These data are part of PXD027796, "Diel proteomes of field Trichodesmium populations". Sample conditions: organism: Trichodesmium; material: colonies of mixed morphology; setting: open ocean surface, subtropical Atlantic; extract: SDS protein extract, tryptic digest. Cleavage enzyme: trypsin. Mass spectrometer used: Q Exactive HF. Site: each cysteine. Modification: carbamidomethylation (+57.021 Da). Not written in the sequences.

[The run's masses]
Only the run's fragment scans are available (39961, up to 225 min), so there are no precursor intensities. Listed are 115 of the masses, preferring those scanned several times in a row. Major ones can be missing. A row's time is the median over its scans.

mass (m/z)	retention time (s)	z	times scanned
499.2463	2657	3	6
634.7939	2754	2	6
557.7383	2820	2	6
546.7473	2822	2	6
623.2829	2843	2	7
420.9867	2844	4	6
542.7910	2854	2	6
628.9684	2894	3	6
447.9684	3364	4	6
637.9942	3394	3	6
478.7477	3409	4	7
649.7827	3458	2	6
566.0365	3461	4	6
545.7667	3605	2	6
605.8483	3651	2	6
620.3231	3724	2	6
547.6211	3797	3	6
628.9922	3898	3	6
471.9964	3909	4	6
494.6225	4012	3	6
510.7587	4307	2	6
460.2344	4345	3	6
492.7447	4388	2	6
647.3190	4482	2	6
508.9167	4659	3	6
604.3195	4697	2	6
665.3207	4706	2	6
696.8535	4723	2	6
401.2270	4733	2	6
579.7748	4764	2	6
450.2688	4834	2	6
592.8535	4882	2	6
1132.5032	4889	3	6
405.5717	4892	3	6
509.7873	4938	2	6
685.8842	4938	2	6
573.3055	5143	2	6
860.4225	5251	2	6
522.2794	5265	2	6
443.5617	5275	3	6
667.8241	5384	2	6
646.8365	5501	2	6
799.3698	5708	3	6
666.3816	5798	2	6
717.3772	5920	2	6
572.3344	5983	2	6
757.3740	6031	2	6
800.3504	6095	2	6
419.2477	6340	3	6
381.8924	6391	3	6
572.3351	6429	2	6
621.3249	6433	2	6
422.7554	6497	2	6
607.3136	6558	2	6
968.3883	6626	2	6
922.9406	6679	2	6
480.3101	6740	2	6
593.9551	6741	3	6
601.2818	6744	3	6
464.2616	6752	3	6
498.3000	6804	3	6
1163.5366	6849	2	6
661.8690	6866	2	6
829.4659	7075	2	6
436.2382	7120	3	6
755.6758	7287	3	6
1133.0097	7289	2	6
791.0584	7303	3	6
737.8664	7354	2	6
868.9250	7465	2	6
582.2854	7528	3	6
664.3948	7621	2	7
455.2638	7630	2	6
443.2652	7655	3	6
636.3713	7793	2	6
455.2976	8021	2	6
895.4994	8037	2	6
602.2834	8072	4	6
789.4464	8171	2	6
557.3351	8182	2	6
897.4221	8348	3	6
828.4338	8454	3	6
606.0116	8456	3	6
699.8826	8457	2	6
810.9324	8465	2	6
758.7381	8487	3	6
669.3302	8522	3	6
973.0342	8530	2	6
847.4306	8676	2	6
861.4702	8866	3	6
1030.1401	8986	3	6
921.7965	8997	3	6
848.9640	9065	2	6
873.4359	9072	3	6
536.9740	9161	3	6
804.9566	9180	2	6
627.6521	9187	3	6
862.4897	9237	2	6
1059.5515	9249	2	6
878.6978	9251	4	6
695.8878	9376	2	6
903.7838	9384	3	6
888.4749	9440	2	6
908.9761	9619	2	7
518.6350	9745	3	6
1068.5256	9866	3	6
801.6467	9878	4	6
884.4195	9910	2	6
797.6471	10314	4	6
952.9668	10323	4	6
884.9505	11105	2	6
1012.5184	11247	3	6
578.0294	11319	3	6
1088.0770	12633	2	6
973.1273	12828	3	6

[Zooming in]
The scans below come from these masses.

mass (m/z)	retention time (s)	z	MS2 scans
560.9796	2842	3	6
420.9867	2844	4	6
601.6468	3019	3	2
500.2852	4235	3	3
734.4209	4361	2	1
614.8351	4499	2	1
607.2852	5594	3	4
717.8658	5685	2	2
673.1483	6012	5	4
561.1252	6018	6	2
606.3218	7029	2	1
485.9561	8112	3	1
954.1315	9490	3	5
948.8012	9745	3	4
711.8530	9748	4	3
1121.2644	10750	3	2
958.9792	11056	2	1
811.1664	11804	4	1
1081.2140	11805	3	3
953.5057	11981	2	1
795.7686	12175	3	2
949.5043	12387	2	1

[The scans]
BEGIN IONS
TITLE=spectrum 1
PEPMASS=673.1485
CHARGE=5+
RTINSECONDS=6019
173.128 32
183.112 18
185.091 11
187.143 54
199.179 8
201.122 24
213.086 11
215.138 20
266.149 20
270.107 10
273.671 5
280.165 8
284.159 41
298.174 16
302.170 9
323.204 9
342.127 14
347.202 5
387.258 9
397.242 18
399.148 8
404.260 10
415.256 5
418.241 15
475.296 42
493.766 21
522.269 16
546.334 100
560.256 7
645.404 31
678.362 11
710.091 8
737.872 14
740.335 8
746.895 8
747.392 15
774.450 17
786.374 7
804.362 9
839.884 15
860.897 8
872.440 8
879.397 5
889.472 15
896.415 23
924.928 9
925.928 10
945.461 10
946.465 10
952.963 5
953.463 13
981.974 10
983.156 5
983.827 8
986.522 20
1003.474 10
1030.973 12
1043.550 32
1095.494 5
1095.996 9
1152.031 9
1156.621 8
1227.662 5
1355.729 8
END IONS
Peaks accounted for: 173.128 = a2, 183.112 = b2-H2O, 185.091 = int SP, 187.143 = int TI-CO, 201.122 = b2, 213.086 = int PD, 215.138 = int TI, 270.107 = int GPD, 273.671 = y5^2, 284.159 = b3-H2O, 302.170 = b3, 323.204 = y6^2, 342.127 = int PDE, 387.258 = a4, 397.242 = b4-H2O, 399.148 = int GPDE, 404.260 = y3, 415.256 = b4, 475.296 = y4, 493.766 = y9^2, 522.269 = y10^2, 546.334 = y5, 645.404 = y6, 678.362 = y14^2, 746.895 = y15^2, 774.450 = y7, 872.440 = y8-NH3, 889.472 = y8, 945.461 = y28^3, 983.156 = y29^3, 986.522 = y9, 1043.550 = y10, 1156.621 = y11, 1227.662 = y12, 1355.729 = y14
Top hit: VTTIIGYGSPNKADTHDVHGAALGPDEVAATRK 0.50; or VTTLIGYGSPNKADTHDVHGAALGPDEVAATRK 0.50

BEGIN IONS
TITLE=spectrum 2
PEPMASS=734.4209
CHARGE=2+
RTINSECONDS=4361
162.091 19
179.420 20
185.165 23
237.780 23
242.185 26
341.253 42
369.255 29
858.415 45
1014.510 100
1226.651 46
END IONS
Peaks accounted for: 242.185 = b2, 341.253 = b3, 858.415 = y10, 1014.510 = y12, 1226.651 = y14
Top hit: IKVIGVGGGGGNAVNR 0.90

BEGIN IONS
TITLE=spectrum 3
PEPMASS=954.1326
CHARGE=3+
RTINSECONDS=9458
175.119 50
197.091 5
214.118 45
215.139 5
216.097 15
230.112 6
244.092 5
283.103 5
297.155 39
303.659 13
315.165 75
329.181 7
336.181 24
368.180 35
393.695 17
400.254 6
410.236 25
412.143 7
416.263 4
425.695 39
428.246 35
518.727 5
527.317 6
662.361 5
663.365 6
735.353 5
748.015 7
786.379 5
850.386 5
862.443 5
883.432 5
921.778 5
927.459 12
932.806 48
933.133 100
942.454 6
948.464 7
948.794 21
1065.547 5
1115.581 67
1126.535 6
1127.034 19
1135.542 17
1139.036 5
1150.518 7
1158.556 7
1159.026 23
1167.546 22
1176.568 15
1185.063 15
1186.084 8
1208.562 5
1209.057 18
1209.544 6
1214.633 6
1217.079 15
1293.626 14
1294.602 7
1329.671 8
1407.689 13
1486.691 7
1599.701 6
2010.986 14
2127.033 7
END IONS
Peaks accounted for: 175.119 = y1, 197.091 = b2-NH3, 214.118 = b2, 215.139 = int TL, 216.097 = int NT, 297.155 = b3-H2O, 303.659 = y4^2, 315.165 = b3, 329.181 = int NTL, 336.181 = y5-CH4SO^2, 368.180 = y5^2, 393.695 = y6-CH4SO^2, 400.254 = a4, 410.236 = b4-H2O, 425.695 = y6^2, 428.246 = b4, 518.727 = y8^2, 527.317 = b5, 735.353 = y5, 786.379 = y6-CH4SO, 850.386 = y6, 948.464 = precursor-NH3^3, 948.794 = precursor-NH3^3 M+1, 1135.542 = y21-CH4SO^2, 1139.036 = y20^2, 1159.026 = y21-NH3^2, 1167.546 = y21^2, 1185.063 = y22-CH4SO^2, 1208.562 = y22-NH3^2, 1217.079 = y22^2, 2010.986 = b20
Top hit: VNTLVGSALEAVRGEQAEADDEQM(+15.99)RR 0.90

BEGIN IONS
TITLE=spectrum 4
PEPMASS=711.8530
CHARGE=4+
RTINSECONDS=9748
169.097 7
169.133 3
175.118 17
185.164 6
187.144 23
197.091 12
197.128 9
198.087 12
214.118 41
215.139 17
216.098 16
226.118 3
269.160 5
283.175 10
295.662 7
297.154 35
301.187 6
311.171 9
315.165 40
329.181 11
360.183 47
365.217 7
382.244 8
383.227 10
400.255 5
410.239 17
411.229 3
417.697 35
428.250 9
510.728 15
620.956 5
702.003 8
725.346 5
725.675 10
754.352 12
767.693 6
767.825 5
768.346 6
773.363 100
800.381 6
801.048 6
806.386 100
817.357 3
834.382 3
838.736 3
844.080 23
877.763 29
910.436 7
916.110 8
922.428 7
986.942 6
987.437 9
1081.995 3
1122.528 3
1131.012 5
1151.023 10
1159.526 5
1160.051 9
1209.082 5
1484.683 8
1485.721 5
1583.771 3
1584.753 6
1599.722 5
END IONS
Compared with scan 3, this peptide measures about 15.99 Da lighter. The peaks in common include scan 3's b2, b3, b4 and y1. Shifted by that mass, divided by the ion's charge: that scan's y4^2 to 295.662, y5^2 to 360.183, y6 to 834.382, y6^2 to 417.697, y8^2 to 510.728.
Peaks accounted for: 175.118 = y1, 187.144 = int TL-CO, 197.091 = b2-NH3, 197.128 = int TL-H2O, 198.087 = int NT-H2O, 214.118 = b2, 215.139 = int TL, 216.098 = int NT, 295.662 = y4^2, 297.154 = b3-H2O, 311.171 = int NTL-H2O, 315.165 = b3, 329.181 = int NTL, 360.183 = y5^2, 400.255 = a4, 410.239 = b4-H2O, 417.697 = y6^2, 428.250 = b4, 510.728 = y8^2, 620.956 = y16^3, 725.346 = y19^3, 725.675 = y19^3 M+1, 754.352 = y20^3, 767.825 = y13^2, 773.363 = y21^3, 806.386 = y22^3, 817.357 = y6-NH3, 834.382 = y6, 844.080 = y23^3, 877.763 = y24^3, 986.942 = y17-NH3^2, 987.437 = y17-NH3^2 M+1, 1151.023 = y21-NH3^2, 1209.082 = y22^2
Top hit: VNTLVGSALEAVRGEQAEADDEQMRR 0.99

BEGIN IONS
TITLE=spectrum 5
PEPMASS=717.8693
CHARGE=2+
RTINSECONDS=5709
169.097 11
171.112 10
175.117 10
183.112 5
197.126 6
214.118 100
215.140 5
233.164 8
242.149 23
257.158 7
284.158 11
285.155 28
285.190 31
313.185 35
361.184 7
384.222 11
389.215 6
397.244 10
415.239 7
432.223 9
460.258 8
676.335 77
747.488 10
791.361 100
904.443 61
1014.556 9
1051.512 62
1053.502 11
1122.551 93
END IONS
Peaks accounted for: 171.112 = int AV, 175.117 = y1, 214.118 = b3, 242.149 = int AAV, 285.190 = a4, 313.185 = b4, 384.222 = b5, 389.215 = int AVAF, 676.335 = y6, 791.361 = y7, 904.443 = y8, 1051.512 = y9, 1122.551 = y10
Top hit: AAAVAFIN(+0.98)NTASQR 0.95

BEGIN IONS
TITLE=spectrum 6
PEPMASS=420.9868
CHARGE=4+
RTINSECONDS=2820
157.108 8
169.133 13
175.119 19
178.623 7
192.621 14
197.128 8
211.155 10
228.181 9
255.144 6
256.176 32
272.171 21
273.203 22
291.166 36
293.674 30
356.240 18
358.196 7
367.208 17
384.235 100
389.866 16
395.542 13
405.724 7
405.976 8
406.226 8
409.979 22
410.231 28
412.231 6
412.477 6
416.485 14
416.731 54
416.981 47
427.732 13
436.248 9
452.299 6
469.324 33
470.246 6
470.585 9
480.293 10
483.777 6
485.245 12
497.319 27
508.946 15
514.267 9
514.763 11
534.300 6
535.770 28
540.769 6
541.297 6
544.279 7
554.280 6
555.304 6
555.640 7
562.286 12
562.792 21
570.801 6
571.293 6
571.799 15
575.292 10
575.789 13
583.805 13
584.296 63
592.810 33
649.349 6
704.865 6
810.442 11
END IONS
Peaks accounted for: 157.108 = y1-H2O, 175.119 = y1, 192.621 = b3^2, 228.181 = a2, 255.144 = y2-NH3, 256.176 = b2, 272.171 = y2, 291.166 = y7^3, 293.674 = y5^2, 356.240 = a3, 358.196 = y6^2, 367.208 = b3-NH3, 384.235 = b3, 395.542 = y10^3, 405.724 = b7^2, 412.231 = int TGRP, 416.485 = precursor-H2O^4, 416.731 = precursor-NH3^4, 416.981 = precursor-NH3^4 M+1, 427.732 = y7-NH3^2, 436.248 = y7^2, 469.324 = a4, 480.293 = b4-NH3, 483.777 = b8^2, 485.245 = y8-NH3^2, 497.319 = b4, 508.946 = y13^3, 535.770 = y9-NH3^2, 544.279 = y9^2, 583.805 = y10-H2O^2, 584.296 = y10-NH3^2, 592.810 = y10^2, 649.349 = y11^2, 704.865 = y12-NH3^2, 810.442 = b7
Top hit: RVQLPTDRETGRPR 0.99

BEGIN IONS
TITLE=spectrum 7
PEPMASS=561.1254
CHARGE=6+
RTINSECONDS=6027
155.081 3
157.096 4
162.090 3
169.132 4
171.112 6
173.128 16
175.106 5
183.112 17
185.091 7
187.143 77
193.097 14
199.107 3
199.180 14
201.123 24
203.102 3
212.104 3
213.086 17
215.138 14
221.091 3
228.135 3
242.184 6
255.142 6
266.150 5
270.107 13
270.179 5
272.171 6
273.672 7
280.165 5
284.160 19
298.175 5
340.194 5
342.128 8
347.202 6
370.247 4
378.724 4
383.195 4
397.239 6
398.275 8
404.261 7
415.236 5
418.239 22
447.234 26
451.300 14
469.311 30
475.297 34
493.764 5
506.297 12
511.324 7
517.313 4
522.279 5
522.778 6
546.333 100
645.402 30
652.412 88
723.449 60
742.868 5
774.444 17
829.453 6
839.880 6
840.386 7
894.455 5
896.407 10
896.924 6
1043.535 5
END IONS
Peaks accounted for: 173.128 = a2, 183.112 = b2-H2O, 201.123 = b2, 270.107 = int GPD, 273.672 = y5^2, 284.160 = b3-H2O, 340.194 = int PNK, 342.128 = int PDE, 378.724 = y7-H2O^2, 397.239 = b4-H2O, 404.261 = y3, 475.297 = y4, 493.764 = y9^2, 522.279 = y10^2, 522.778 = y10^2 M+1, 546.333 = y5, 645.402 = y6, 774.444 = y7, 1043.535 = y10
Top hit: VTTIIGYGSPNKADTHDVHGAALGPDEVAATRK 0.45; or VTTLIGYGSPNKADTHDVHGAALGPDEVAATRK 0.45

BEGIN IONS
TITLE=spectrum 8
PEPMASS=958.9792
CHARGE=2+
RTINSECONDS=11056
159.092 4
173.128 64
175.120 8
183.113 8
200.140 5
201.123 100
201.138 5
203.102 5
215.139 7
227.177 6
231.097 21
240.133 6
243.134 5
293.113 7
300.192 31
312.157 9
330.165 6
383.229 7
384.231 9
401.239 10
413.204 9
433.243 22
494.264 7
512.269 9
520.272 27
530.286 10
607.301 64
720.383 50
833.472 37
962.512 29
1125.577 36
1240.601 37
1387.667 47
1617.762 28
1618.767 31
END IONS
Peaks accounted for: 173.128 = a2, 183.113 = b2-H2O, 200.140 = y2-H2O, 201.123 = b2, 203.102 = int TE-CO, 215.139 = int EI-CO, 227.177 = int II, 231.097 = int TE, 243.134 = int EI, 293.113 = int YE, 300.192 = b3, 312.157 = int VTE-H2O, 330.165 = int VTE, 383.229 = b4-H2O, 401.239 = b4, 433.243 = y5, 512.269 = b5-H2O, 520.272 = y6, 530.286 = b5, 607.301 = y7, 720.383 = y8, 833.472 = y9, 962.512 = y10, 1125.577 = y11, 1240.601 = y12, 1387.667 = y13, 1617.762 = y15, 1618.767 = y15 M+1
Top hit: SLVTEFDYEIISSGGTAK 0.99

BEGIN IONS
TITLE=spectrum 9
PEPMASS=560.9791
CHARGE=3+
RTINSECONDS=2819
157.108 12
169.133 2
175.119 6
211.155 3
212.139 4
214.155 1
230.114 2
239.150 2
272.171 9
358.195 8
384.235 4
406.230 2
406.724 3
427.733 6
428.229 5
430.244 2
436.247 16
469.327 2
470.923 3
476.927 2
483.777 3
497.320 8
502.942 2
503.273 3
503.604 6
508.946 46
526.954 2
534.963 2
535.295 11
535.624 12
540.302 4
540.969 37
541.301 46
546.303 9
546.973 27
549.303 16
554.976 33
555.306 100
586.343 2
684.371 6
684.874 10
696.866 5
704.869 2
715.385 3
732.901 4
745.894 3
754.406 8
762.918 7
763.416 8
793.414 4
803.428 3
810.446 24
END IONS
The same neutral mass as scan 6, in a different charge state and at about the same time. Shared peaks include scan 6's b4, b7, b8^2, y1, y2, y6^2, y7^2 and y13^3.
Peaks accounted for: 157.108 = y1-H2O, 175.119 = y1, 239.150 = b2-NH3, 272.171 = y2, 358.195 = y6^2, 384.235 = b3, 427.733 = y7-NH3^2, 436.247 = y7^2, 469.327 = a4, 483.777 = b8^2, 497.320 = b4, 508.946 = y13^3, 554.976 = precursor-H2O^3, 555.306 = precursor-NH3^3, 586.343 = y5, 696.866 = b12-NH3^2, 704.869 = y12-NH3^2, 715.385 = y6, 754.406 = y13-NH3^2, 762.918 = y13^2, 763.416 = y13^2 M+1, 793.414 = b7-NH3, 810.446 = b7
Top hit: RVQLPTDRETGRPR 0.99

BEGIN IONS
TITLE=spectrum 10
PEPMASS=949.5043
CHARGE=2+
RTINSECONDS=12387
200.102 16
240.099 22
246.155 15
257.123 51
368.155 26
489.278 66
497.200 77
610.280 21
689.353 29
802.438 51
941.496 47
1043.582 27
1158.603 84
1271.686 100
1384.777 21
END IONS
Peaks accounted for: 200.102 = int AQ, 240.099 = b3-NH3, 257.123 = b3, 368.155 = b4-NH3, 489.278 = y4, 497.200 = b5-NH3, 610.280 = b6-NH3, 689.353 = y6, 802.438 = y7, 1043.582 = y9, 1158.603 = y10, 1271.686 = y11, 1384.777 = y12
Top hit: QGAQEILDQILAEINRS 0.99

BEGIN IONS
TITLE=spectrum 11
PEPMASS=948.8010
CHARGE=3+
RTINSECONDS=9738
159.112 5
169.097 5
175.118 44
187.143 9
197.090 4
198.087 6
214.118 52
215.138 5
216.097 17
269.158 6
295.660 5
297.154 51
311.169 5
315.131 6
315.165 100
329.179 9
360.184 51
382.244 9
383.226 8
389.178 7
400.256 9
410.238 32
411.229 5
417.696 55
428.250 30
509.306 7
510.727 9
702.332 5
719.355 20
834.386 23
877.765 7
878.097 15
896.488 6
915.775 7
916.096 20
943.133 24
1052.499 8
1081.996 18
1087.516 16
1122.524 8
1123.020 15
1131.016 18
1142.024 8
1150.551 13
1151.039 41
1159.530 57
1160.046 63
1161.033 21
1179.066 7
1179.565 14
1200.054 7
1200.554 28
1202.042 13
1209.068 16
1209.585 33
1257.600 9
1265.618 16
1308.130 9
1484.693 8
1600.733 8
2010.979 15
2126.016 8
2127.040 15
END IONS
Same neutral mass as scan 4, in a different charge state and at about the same time. Recurring here: scan 4's y1, y4^2, y5^2, y6, y6^2, y8^2, y22^2 and y24^3.
Peaks accounted for: 175.118 = y1, 187.143 = int TL-CO, 197.090 = b2-NH3, 198.087 = int NT-H2O, 214.118 = b2, 215.138 = int TL, 216.097 = int NT, 295.660 = y4^2, 297.154 = b3-H2O, 311.169 = int NTL-H2O, 315.165 = b3, 329.179 = int NTL, 360.184 = y5^2, 400.256 = a4, 410.238 = b4-H2O, 411.229 = b4-NH3, 417.696 = y6^2, 428.250 = b4, 509.306 = b5-H2O, 510.727 = y8^2, 702.332 = y5-NH3, 719.355 = y5, 834.386 = y6, 877.765 = y24^3, 878.097 = y24^3 M+1, 915.775 = y25^3, 943.133 = precursor-NH3^3, 1087.516 = y19^2, 1122.524 = y20-NH3^2, 1123.020 = y20-NH3^2 M+1, 1131.016 = y20^2, 1150.551 = y21-H2O^2, 1151.039 = y21-NH3^2, 1159.530 = y21^2, 1200.054 = y22-H2O^2, 1200.554 = y22-NH3^2, 1209.068 = y22^2, 1257.600 = b24^2, 1265.618 = y23^2, 2010.979 = b20, 2126.016 = b21
Top hit: VNTLVGSALEAVRGEQAEADDEQMRR 0.90

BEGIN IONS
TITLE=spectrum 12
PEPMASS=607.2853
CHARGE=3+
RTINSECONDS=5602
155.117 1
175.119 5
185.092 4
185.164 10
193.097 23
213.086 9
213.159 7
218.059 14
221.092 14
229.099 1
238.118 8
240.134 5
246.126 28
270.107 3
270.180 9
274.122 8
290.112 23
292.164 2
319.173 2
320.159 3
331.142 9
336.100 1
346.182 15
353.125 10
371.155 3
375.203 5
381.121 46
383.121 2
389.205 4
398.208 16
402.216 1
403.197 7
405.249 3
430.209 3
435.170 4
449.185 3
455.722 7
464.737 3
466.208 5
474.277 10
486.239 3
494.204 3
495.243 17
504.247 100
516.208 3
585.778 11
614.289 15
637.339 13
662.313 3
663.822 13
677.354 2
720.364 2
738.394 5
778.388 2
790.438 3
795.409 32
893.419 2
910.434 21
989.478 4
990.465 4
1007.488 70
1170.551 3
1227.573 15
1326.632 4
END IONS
Peaks accounted for: none
Top hit: not identified

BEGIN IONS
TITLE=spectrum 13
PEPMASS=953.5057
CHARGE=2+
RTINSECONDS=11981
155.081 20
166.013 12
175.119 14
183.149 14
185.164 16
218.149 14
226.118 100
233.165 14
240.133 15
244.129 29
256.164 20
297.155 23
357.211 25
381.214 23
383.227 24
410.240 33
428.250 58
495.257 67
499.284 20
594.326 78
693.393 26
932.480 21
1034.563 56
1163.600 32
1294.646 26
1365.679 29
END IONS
Peaks accounted for: 155.081 = b2-H2O, 218.149 = y2, 226.118 = b3-H2O, 244.129 = b3, 256.164 = int ALA, 357.211 = b4, 381.214 = y3, 410.240 = b5-H2O, 428.250 = b5, 495.257 = y4, 594.326 = y5, 693.393 = y6, 1034.563 = y10, 1163.600 = y11, 1294.646 = y12, 1365.679 = y13
Top hit: ATALALAMEGANVVVNYAK 0.99

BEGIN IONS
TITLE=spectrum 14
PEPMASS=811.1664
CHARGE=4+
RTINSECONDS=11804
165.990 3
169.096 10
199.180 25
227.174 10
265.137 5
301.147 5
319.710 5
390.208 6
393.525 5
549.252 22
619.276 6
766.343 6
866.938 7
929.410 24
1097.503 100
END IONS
Peaks accounted for: 169.096 = int PA, 199.180 = a2, 227.174 = b2, 301.147 = int TQA, 390.208 = y3, 549.252 = y9^2, 619.276 = y5, 766.343 = y6, 866.938 = b16^2, 929.410 = y7, 1097.503 = y9
Top hit: LIDDASKYLGEQVTQAVITVPAYFNDSQR 0.90

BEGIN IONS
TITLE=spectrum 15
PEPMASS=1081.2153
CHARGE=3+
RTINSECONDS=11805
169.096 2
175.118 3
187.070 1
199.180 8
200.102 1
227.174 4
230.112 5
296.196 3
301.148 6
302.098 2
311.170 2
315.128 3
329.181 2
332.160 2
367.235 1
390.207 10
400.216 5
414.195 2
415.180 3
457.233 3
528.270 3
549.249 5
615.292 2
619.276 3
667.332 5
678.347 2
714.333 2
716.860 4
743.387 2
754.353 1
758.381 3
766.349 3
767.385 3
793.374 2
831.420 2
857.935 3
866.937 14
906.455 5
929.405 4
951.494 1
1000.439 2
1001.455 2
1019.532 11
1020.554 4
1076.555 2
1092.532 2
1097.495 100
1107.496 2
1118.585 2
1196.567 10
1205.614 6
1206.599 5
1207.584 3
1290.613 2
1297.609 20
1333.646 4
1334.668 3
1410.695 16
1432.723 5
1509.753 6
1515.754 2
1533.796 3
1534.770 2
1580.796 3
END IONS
The same neutral mass as scan 14, at another charge and at about the same time. The peaks in common include scan 14's b2, b16^2, y3, y5, y6, y7, y9 and y9^2.
Peaks accounted for: 169.096 = int PA, 175.118 = y1, 187.070 = int DA, 199.180 = a2, 200.102 = int QA, 227.174 = b2, 230.112 = int TQ, 301.148 = int TQA, 302.098 = int DDA, 311.170 = int QVT-H2O, 315.128 = int GEQ, 329.181 = int QVT, 332.160 = int PAY, 390.207 = y3, 400.216 = int VTQA, 414.195 = int GEQV, 415.180 = int IDDA, 457.233 = b4, 528.270 = b5, 549.249 = y9^2, 615.292 = b6, 619.276 = y5, 667.332 = b12^2, 716.860 = b13^2, 743.387 = b7, 758.381 = b14-H2O^2, 766.349 = y6, 767.385 = b14^2, 831.420 = b15^2, 857.935 = b16-H2O^2, 866.937 = b16^2, 906.455 = b8, 929.405 = y7, 1000.439 = y8, 1019.532 = b9, 1076.555 = b10, 1097.495 = y9, 1196.567 = y10, 1205.614 = b11, 1297.609 = y11, 1333.646 = b12, 1410.695 = y12, 1432.723 = b13, 1509.753 = y13, 1515.754 = b14-H2O, 1533.796 = b14, 1580.796 = y14
Top hit: LIDDASKYLGEQVTQAVITVPAYFNDSQR 0.99

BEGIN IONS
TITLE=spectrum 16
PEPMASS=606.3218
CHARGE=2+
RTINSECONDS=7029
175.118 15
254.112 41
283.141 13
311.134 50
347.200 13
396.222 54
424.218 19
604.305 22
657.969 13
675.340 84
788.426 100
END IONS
Peaks accounted for: 175.118 = y1, 254.112 = b3, 283.141 = a4, 311.134 = b4, 347.200 = y3, 396.222 = a5, 424.218 = b5, 604.305 = y5, 675.340 = y6, 788.426 = y7
Top hit: (-17.03)-QAAGIIAQEATR 0.99

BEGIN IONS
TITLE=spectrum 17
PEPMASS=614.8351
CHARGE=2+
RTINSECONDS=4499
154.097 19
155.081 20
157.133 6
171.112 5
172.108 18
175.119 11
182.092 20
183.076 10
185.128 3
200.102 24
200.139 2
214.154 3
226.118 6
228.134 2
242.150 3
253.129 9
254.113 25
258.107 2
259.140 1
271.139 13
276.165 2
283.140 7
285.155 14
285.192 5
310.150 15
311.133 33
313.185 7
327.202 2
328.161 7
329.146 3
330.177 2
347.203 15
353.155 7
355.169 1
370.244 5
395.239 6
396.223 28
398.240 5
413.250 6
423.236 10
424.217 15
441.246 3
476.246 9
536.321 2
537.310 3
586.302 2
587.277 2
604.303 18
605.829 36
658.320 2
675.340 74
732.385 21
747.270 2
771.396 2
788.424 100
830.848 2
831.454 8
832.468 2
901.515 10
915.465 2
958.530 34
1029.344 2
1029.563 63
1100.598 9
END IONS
Relative to scan 16, this peptide measures about 17.03 Da heavier. Shared peaks include that scan's y1, y3, y5, y6 and y7. Moved by the same mass: that scan's b3 to 271.139, b4 to 328.161, b5 to 441.246.
Peaks accounted for: 157.133 = int IA-CO, 171.112 = int GI, 172.108 = a2, 175.119 = y1, 182.092 = b2-H2O, 183.076 = b2-NH3, 185.128 = int IA, 200.102 = b2, 242.150 = int AGI, 253.129 = b3-H2O, 254.113 = b3-NH3, 258.107 = int QE, 259.140 = y2-NH3, 271.139 = b3, 276.165 = y2, 310.150 = b4-H2O, 311.133 = b4-NH3, 313.185 = int IAQ, 328.161 = b4, 329.146 = int AQE, 330.177 = y3-NH3, 347.203 = y3, 413.250 = a5, 423.236 = b5-H2O, 424.217 = b5-NH3, 441.246 = b5, 476.246 = y4, 536.321 = b6-H2O, 587.277 = y5-NH3, 604.303 = y5, 605.829 = precursor-H2O^2, 658.320 = y6-NH3, 675.340 = y6, 771.396 = y7-NH3, 788.424 = y7, 901.515 = y8, 958.530 = y9, 1029.563 = y10, 1100.598 = y11
Top hit: QAAGIIAQEATR 0.99

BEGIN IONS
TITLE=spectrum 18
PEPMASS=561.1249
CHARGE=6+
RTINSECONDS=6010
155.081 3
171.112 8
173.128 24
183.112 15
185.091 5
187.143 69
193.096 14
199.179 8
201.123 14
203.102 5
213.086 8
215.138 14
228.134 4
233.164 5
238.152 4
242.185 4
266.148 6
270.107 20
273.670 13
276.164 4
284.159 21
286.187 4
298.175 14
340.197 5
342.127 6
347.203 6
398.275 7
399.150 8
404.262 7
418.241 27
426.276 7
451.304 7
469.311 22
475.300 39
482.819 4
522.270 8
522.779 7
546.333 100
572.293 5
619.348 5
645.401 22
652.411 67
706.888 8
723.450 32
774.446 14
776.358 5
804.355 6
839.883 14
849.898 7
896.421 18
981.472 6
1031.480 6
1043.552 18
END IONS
Peaks accounted for: 173.128 = a2, 183.112 = b2-H2O, 201.123 = b2, 238.152 = y4^2, 270.107 = int GPD, 273.670 = y5^2, 284.159 = b3-H2O, 286.187 = y2-NH3, 340.197 = int PNK, 342.127 = int PDE, 399.150 = int GPDE, 404.262 = y3, 475.300 = y4, 522.270 = y10^2, 546.333 = y5, 645.401 = y6, 774.446 = y7, 1043.552 = y10
Top hit: VTTIIGYGSPNKADTHDVHGAALGPDEVAATRK 0.30; or VTTLIGYGSPNKADTHDVHGAALGPDEVAATRK 0.30

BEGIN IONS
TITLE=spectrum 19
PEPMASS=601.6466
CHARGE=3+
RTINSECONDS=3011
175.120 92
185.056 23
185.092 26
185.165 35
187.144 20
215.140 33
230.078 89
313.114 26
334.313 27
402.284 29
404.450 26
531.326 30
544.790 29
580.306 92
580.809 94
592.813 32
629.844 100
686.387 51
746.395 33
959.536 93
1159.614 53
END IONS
Peaks accounted for: 175.120 = y1, 187.144 = int TI-CO, 215.140 = int TI, 230.078 = b2, 313.114 = b3-H2O, 544.790 = y10^2, 580.306 = y11^2, 580.809 = y11^2 M+1, 629.844 = y12^2, 686.387 = y13^2, 959.536 = y9, 1159.614 = y11
Top hit: DNTTIVAEGNE(+14.02)AAVK(+14.02)SR 0.25; or DNTTIVAEGNE(+14.02)AAVKSR(+14.02) 0.05

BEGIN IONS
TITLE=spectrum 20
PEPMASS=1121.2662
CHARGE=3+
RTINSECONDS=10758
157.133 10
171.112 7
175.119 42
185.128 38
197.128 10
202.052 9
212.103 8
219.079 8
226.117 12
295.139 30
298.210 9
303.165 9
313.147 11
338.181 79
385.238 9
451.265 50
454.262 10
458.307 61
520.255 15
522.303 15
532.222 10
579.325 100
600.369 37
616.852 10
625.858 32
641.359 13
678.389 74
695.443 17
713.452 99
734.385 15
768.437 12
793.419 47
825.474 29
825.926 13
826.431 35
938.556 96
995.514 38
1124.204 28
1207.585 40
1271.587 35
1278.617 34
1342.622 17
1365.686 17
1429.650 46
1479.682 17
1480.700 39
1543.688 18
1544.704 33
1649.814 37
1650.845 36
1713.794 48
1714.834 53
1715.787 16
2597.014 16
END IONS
Peaks accounted for: none
Top hit: unassigned

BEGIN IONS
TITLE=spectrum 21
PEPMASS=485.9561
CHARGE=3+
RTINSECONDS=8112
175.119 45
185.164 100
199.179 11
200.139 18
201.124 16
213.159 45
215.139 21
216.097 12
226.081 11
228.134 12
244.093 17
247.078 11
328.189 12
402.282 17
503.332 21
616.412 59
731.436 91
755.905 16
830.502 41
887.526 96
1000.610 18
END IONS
Peaks accounted for: 175.119 = y1, 185.164 = a2, 200.139 = int NL-CO, 213.159 = b2, 215.139 = int LT, 216.097 = int EN-CO, 226.081 = int EN-H2O, 228.134 = int NL, 244.093 = int EN, 402.282 = y3, 503.332 = y4, 616.412 = y5, 731.436 = y6, 830.502 = y7, 887.526 = y8, 1000.610 = y9
Top hit: VLENLGVDLTKVR 0.99

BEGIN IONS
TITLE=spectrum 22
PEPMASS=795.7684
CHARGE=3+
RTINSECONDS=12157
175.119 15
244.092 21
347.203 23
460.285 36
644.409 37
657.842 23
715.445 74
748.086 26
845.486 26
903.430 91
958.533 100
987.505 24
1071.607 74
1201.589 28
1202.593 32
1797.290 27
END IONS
Peaks accounted for: 175.119 = y1, 244.092 = int NE, 347.203 = y3, 460.285 = y4, 644.409 = y6, 657.842 = b13^2, 715.445 = y7, 903.430 = b9, 958.533 = y9, 1071.607 = y10, 1201.589 = b12, 1202.593 = b12 M+1
Top hit: RTPGFTGADLANLLNEAAILTAR 0.90

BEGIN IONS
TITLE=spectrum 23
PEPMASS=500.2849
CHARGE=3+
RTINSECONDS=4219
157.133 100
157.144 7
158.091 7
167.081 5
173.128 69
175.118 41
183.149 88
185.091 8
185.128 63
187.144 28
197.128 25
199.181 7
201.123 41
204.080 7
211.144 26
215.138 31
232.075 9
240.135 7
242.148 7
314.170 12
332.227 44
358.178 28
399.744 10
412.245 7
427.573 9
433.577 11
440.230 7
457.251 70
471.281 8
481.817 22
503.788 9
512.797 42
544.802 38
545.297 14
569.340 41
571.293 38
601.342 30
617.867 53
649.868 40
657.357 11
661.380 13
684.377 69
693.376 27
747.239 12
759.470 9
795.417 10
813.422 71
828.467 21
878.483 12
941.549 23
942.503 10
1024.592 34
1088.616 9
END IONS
Peaks accounted for: 173.128 = a2, 201.123 = b2, 332.227 = y3, 358.178 = int PIM(+15.99), 433.577 = y11^3, 471.281 = y8^2, 512.797 = y9-CH4SO^2, 544.802 = y9^2, 569.340 = y10-CH4SO^2, 601.342 = y10^2, 617.867 = y11-CH4SO^2, 649.868 = y11^2, 661.380 = y12-CH4SO^2, 684.377 = y12-H2O^2, 693.376 = y12^2, 828.467 = y7, 941.549 = y8, 1024.592 = y9-CH4SO
Top hit: ISPIM(+15.99)IQRPDGKK 0.75

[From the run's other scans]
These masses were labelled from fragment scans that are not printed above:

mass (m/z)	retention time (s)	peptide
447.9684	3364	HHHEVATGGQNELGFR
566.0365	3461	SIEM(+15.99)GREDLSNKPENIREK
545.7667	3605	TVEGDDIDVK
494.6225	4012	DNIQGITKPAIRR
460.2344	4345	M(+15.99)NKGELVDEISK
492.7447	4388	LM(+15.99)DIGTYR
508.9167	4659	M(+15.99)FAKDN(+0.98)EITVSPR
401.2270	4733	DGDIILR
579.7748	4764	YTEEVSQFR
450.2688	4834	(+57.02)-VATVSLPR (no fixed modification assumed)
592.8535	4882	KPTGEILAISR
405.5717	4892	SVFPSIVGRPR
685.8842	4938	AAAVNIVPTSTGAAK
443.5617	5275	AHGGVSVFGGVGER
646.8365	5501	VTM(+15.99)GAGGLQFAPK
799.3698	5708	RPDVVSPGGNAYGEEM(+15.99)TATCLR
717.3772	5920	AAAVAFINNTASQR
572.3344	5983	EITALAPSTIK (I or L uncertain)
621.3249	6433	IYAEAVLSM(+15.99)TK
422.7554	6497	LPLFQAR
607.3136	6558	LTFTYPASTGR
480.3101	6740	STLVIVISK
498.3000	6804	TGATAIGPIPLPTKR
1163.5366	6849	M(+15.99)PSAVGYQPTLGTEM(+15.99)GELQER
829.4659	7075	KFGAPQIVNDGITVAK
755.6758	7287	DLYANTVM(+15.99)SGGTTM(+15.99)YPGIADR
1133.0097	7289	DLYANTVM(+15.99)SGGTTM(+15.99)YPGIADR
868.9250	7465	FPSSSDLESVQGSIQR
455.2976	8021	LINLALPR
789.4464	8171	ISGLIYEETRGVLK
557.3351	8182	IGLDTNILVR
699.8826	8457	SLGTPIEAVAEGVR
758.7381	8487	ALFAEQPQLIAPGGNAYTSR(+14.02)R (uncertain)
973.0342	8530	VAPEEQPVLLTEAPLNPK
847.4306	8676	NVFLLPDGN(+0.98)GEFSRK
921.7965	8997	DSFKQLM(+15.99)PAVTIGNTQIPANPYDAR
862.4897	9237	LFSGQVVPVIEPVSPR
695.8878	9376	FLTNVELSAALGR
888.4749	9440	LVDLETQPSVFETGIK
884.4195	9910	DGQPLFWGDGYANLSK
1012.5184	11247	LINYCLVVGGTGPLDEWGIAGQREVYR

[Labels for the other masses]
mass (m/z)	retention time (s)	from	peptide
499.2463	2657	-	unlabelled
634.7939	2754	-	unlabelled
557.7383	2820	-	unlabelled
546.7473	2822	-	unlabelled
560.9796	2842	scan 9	RVQLPTDRETGRPR
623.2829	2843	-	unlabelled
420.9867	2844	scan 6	RVQLPTDRETGRPR
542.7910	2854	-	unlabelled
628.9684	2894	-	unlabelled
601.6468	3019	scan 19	DNTTIVAEGNE(+14.02)AAVK(+14.02)SR (only a guess)
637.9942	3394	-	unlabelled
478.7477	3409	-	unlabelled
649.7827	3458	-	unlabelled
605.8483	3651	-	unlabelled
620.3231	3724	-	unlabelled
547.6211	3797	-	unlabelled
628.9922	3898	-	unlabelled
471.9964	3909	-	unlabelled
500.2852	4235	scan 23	ISPIM(+15.99)IQRPDGKK (uncertain)
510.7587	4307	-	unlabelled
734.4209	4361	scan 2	IKVIGVGGGGGNAVNR
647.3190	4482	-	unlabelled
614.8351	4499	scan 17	QAAGIIAQEATR
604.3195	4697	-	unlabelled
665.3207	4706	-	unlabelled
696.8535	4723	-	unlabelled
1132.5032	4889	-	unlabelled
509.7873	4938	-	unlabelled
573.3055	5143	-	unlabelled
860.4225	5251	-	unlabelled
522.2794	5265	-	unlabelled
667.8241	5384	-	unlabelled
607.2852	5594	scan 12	unlabelled
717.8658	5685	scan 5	AAAVAFIN(+0.98)NTASQR
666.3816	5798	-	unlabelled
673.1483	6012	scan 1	VTTIIGYGSPNKADTHDVHGAALGPDEVAATRK (I or L uncertain)
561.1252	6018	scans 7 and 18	VTTIIGYGSPNKADTHDVHGAALGPDEVAATRK (I or L uncertain)
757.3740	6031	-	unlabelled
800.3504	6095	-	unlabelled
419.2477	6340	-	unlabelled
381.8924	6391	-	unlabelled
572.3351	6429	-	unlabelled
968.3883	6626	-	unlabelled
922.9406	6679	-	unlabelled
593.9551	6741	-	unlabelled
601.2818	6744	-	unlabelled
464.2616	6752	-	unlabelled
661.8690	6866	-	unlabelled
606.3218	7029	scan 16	(-17.03)-QAAGIIAQEATR
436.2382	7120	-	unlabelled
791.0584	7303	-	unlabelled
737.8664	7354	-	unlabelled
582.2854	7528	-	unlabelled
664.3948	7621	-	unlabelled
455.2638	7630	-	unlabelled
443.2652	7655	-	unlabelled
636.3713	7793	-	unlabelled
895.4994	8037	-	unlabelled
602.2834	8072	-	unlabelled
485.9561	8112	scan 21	VLENLGVDLTKVR
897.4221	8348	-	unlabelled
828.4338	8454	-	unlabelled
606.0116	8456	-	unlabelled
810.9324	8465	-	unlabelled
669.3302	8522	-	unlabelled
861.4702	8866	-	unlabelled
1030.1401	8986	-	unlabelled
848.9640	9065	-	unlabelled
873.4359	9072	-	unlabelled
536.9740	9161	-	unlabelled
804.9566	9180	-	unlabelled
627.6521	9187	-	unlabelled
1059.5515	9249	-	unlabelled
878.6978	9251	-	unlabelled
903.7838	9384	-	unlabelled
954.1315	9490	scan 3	VNTLVGSALEAVRGEQAEADDEQM(+15.99)RR
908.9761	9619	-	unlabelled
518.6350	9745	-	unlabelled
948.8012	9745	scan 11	VNTLVGSALEAVRGEQAEADDEQMRR
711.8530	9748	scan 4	VNTLVGSALEAVRGEQAEADDEQMRR
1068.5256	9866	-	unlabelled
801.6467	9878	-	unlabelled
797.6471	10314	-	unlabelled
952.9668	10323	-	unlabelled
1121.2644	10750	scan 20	unlabelled
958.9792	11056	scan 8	SLVTEFDYEIISSGGTAK
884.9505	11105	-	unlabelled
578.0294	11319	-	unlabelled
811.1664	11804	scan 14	LIDDASKYLGEQVTQAVITVPAYFNDSQR
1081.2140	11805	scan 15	LIDDASKYLGEQVTQAVITVPAYFNDSQR
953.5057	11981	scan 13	ATALALAMEGANVVVNYAK
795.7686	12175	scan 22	RTPGFTGADLANLLNEAAILTAR
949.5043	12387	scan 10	QGAQEILDQILAEINRS
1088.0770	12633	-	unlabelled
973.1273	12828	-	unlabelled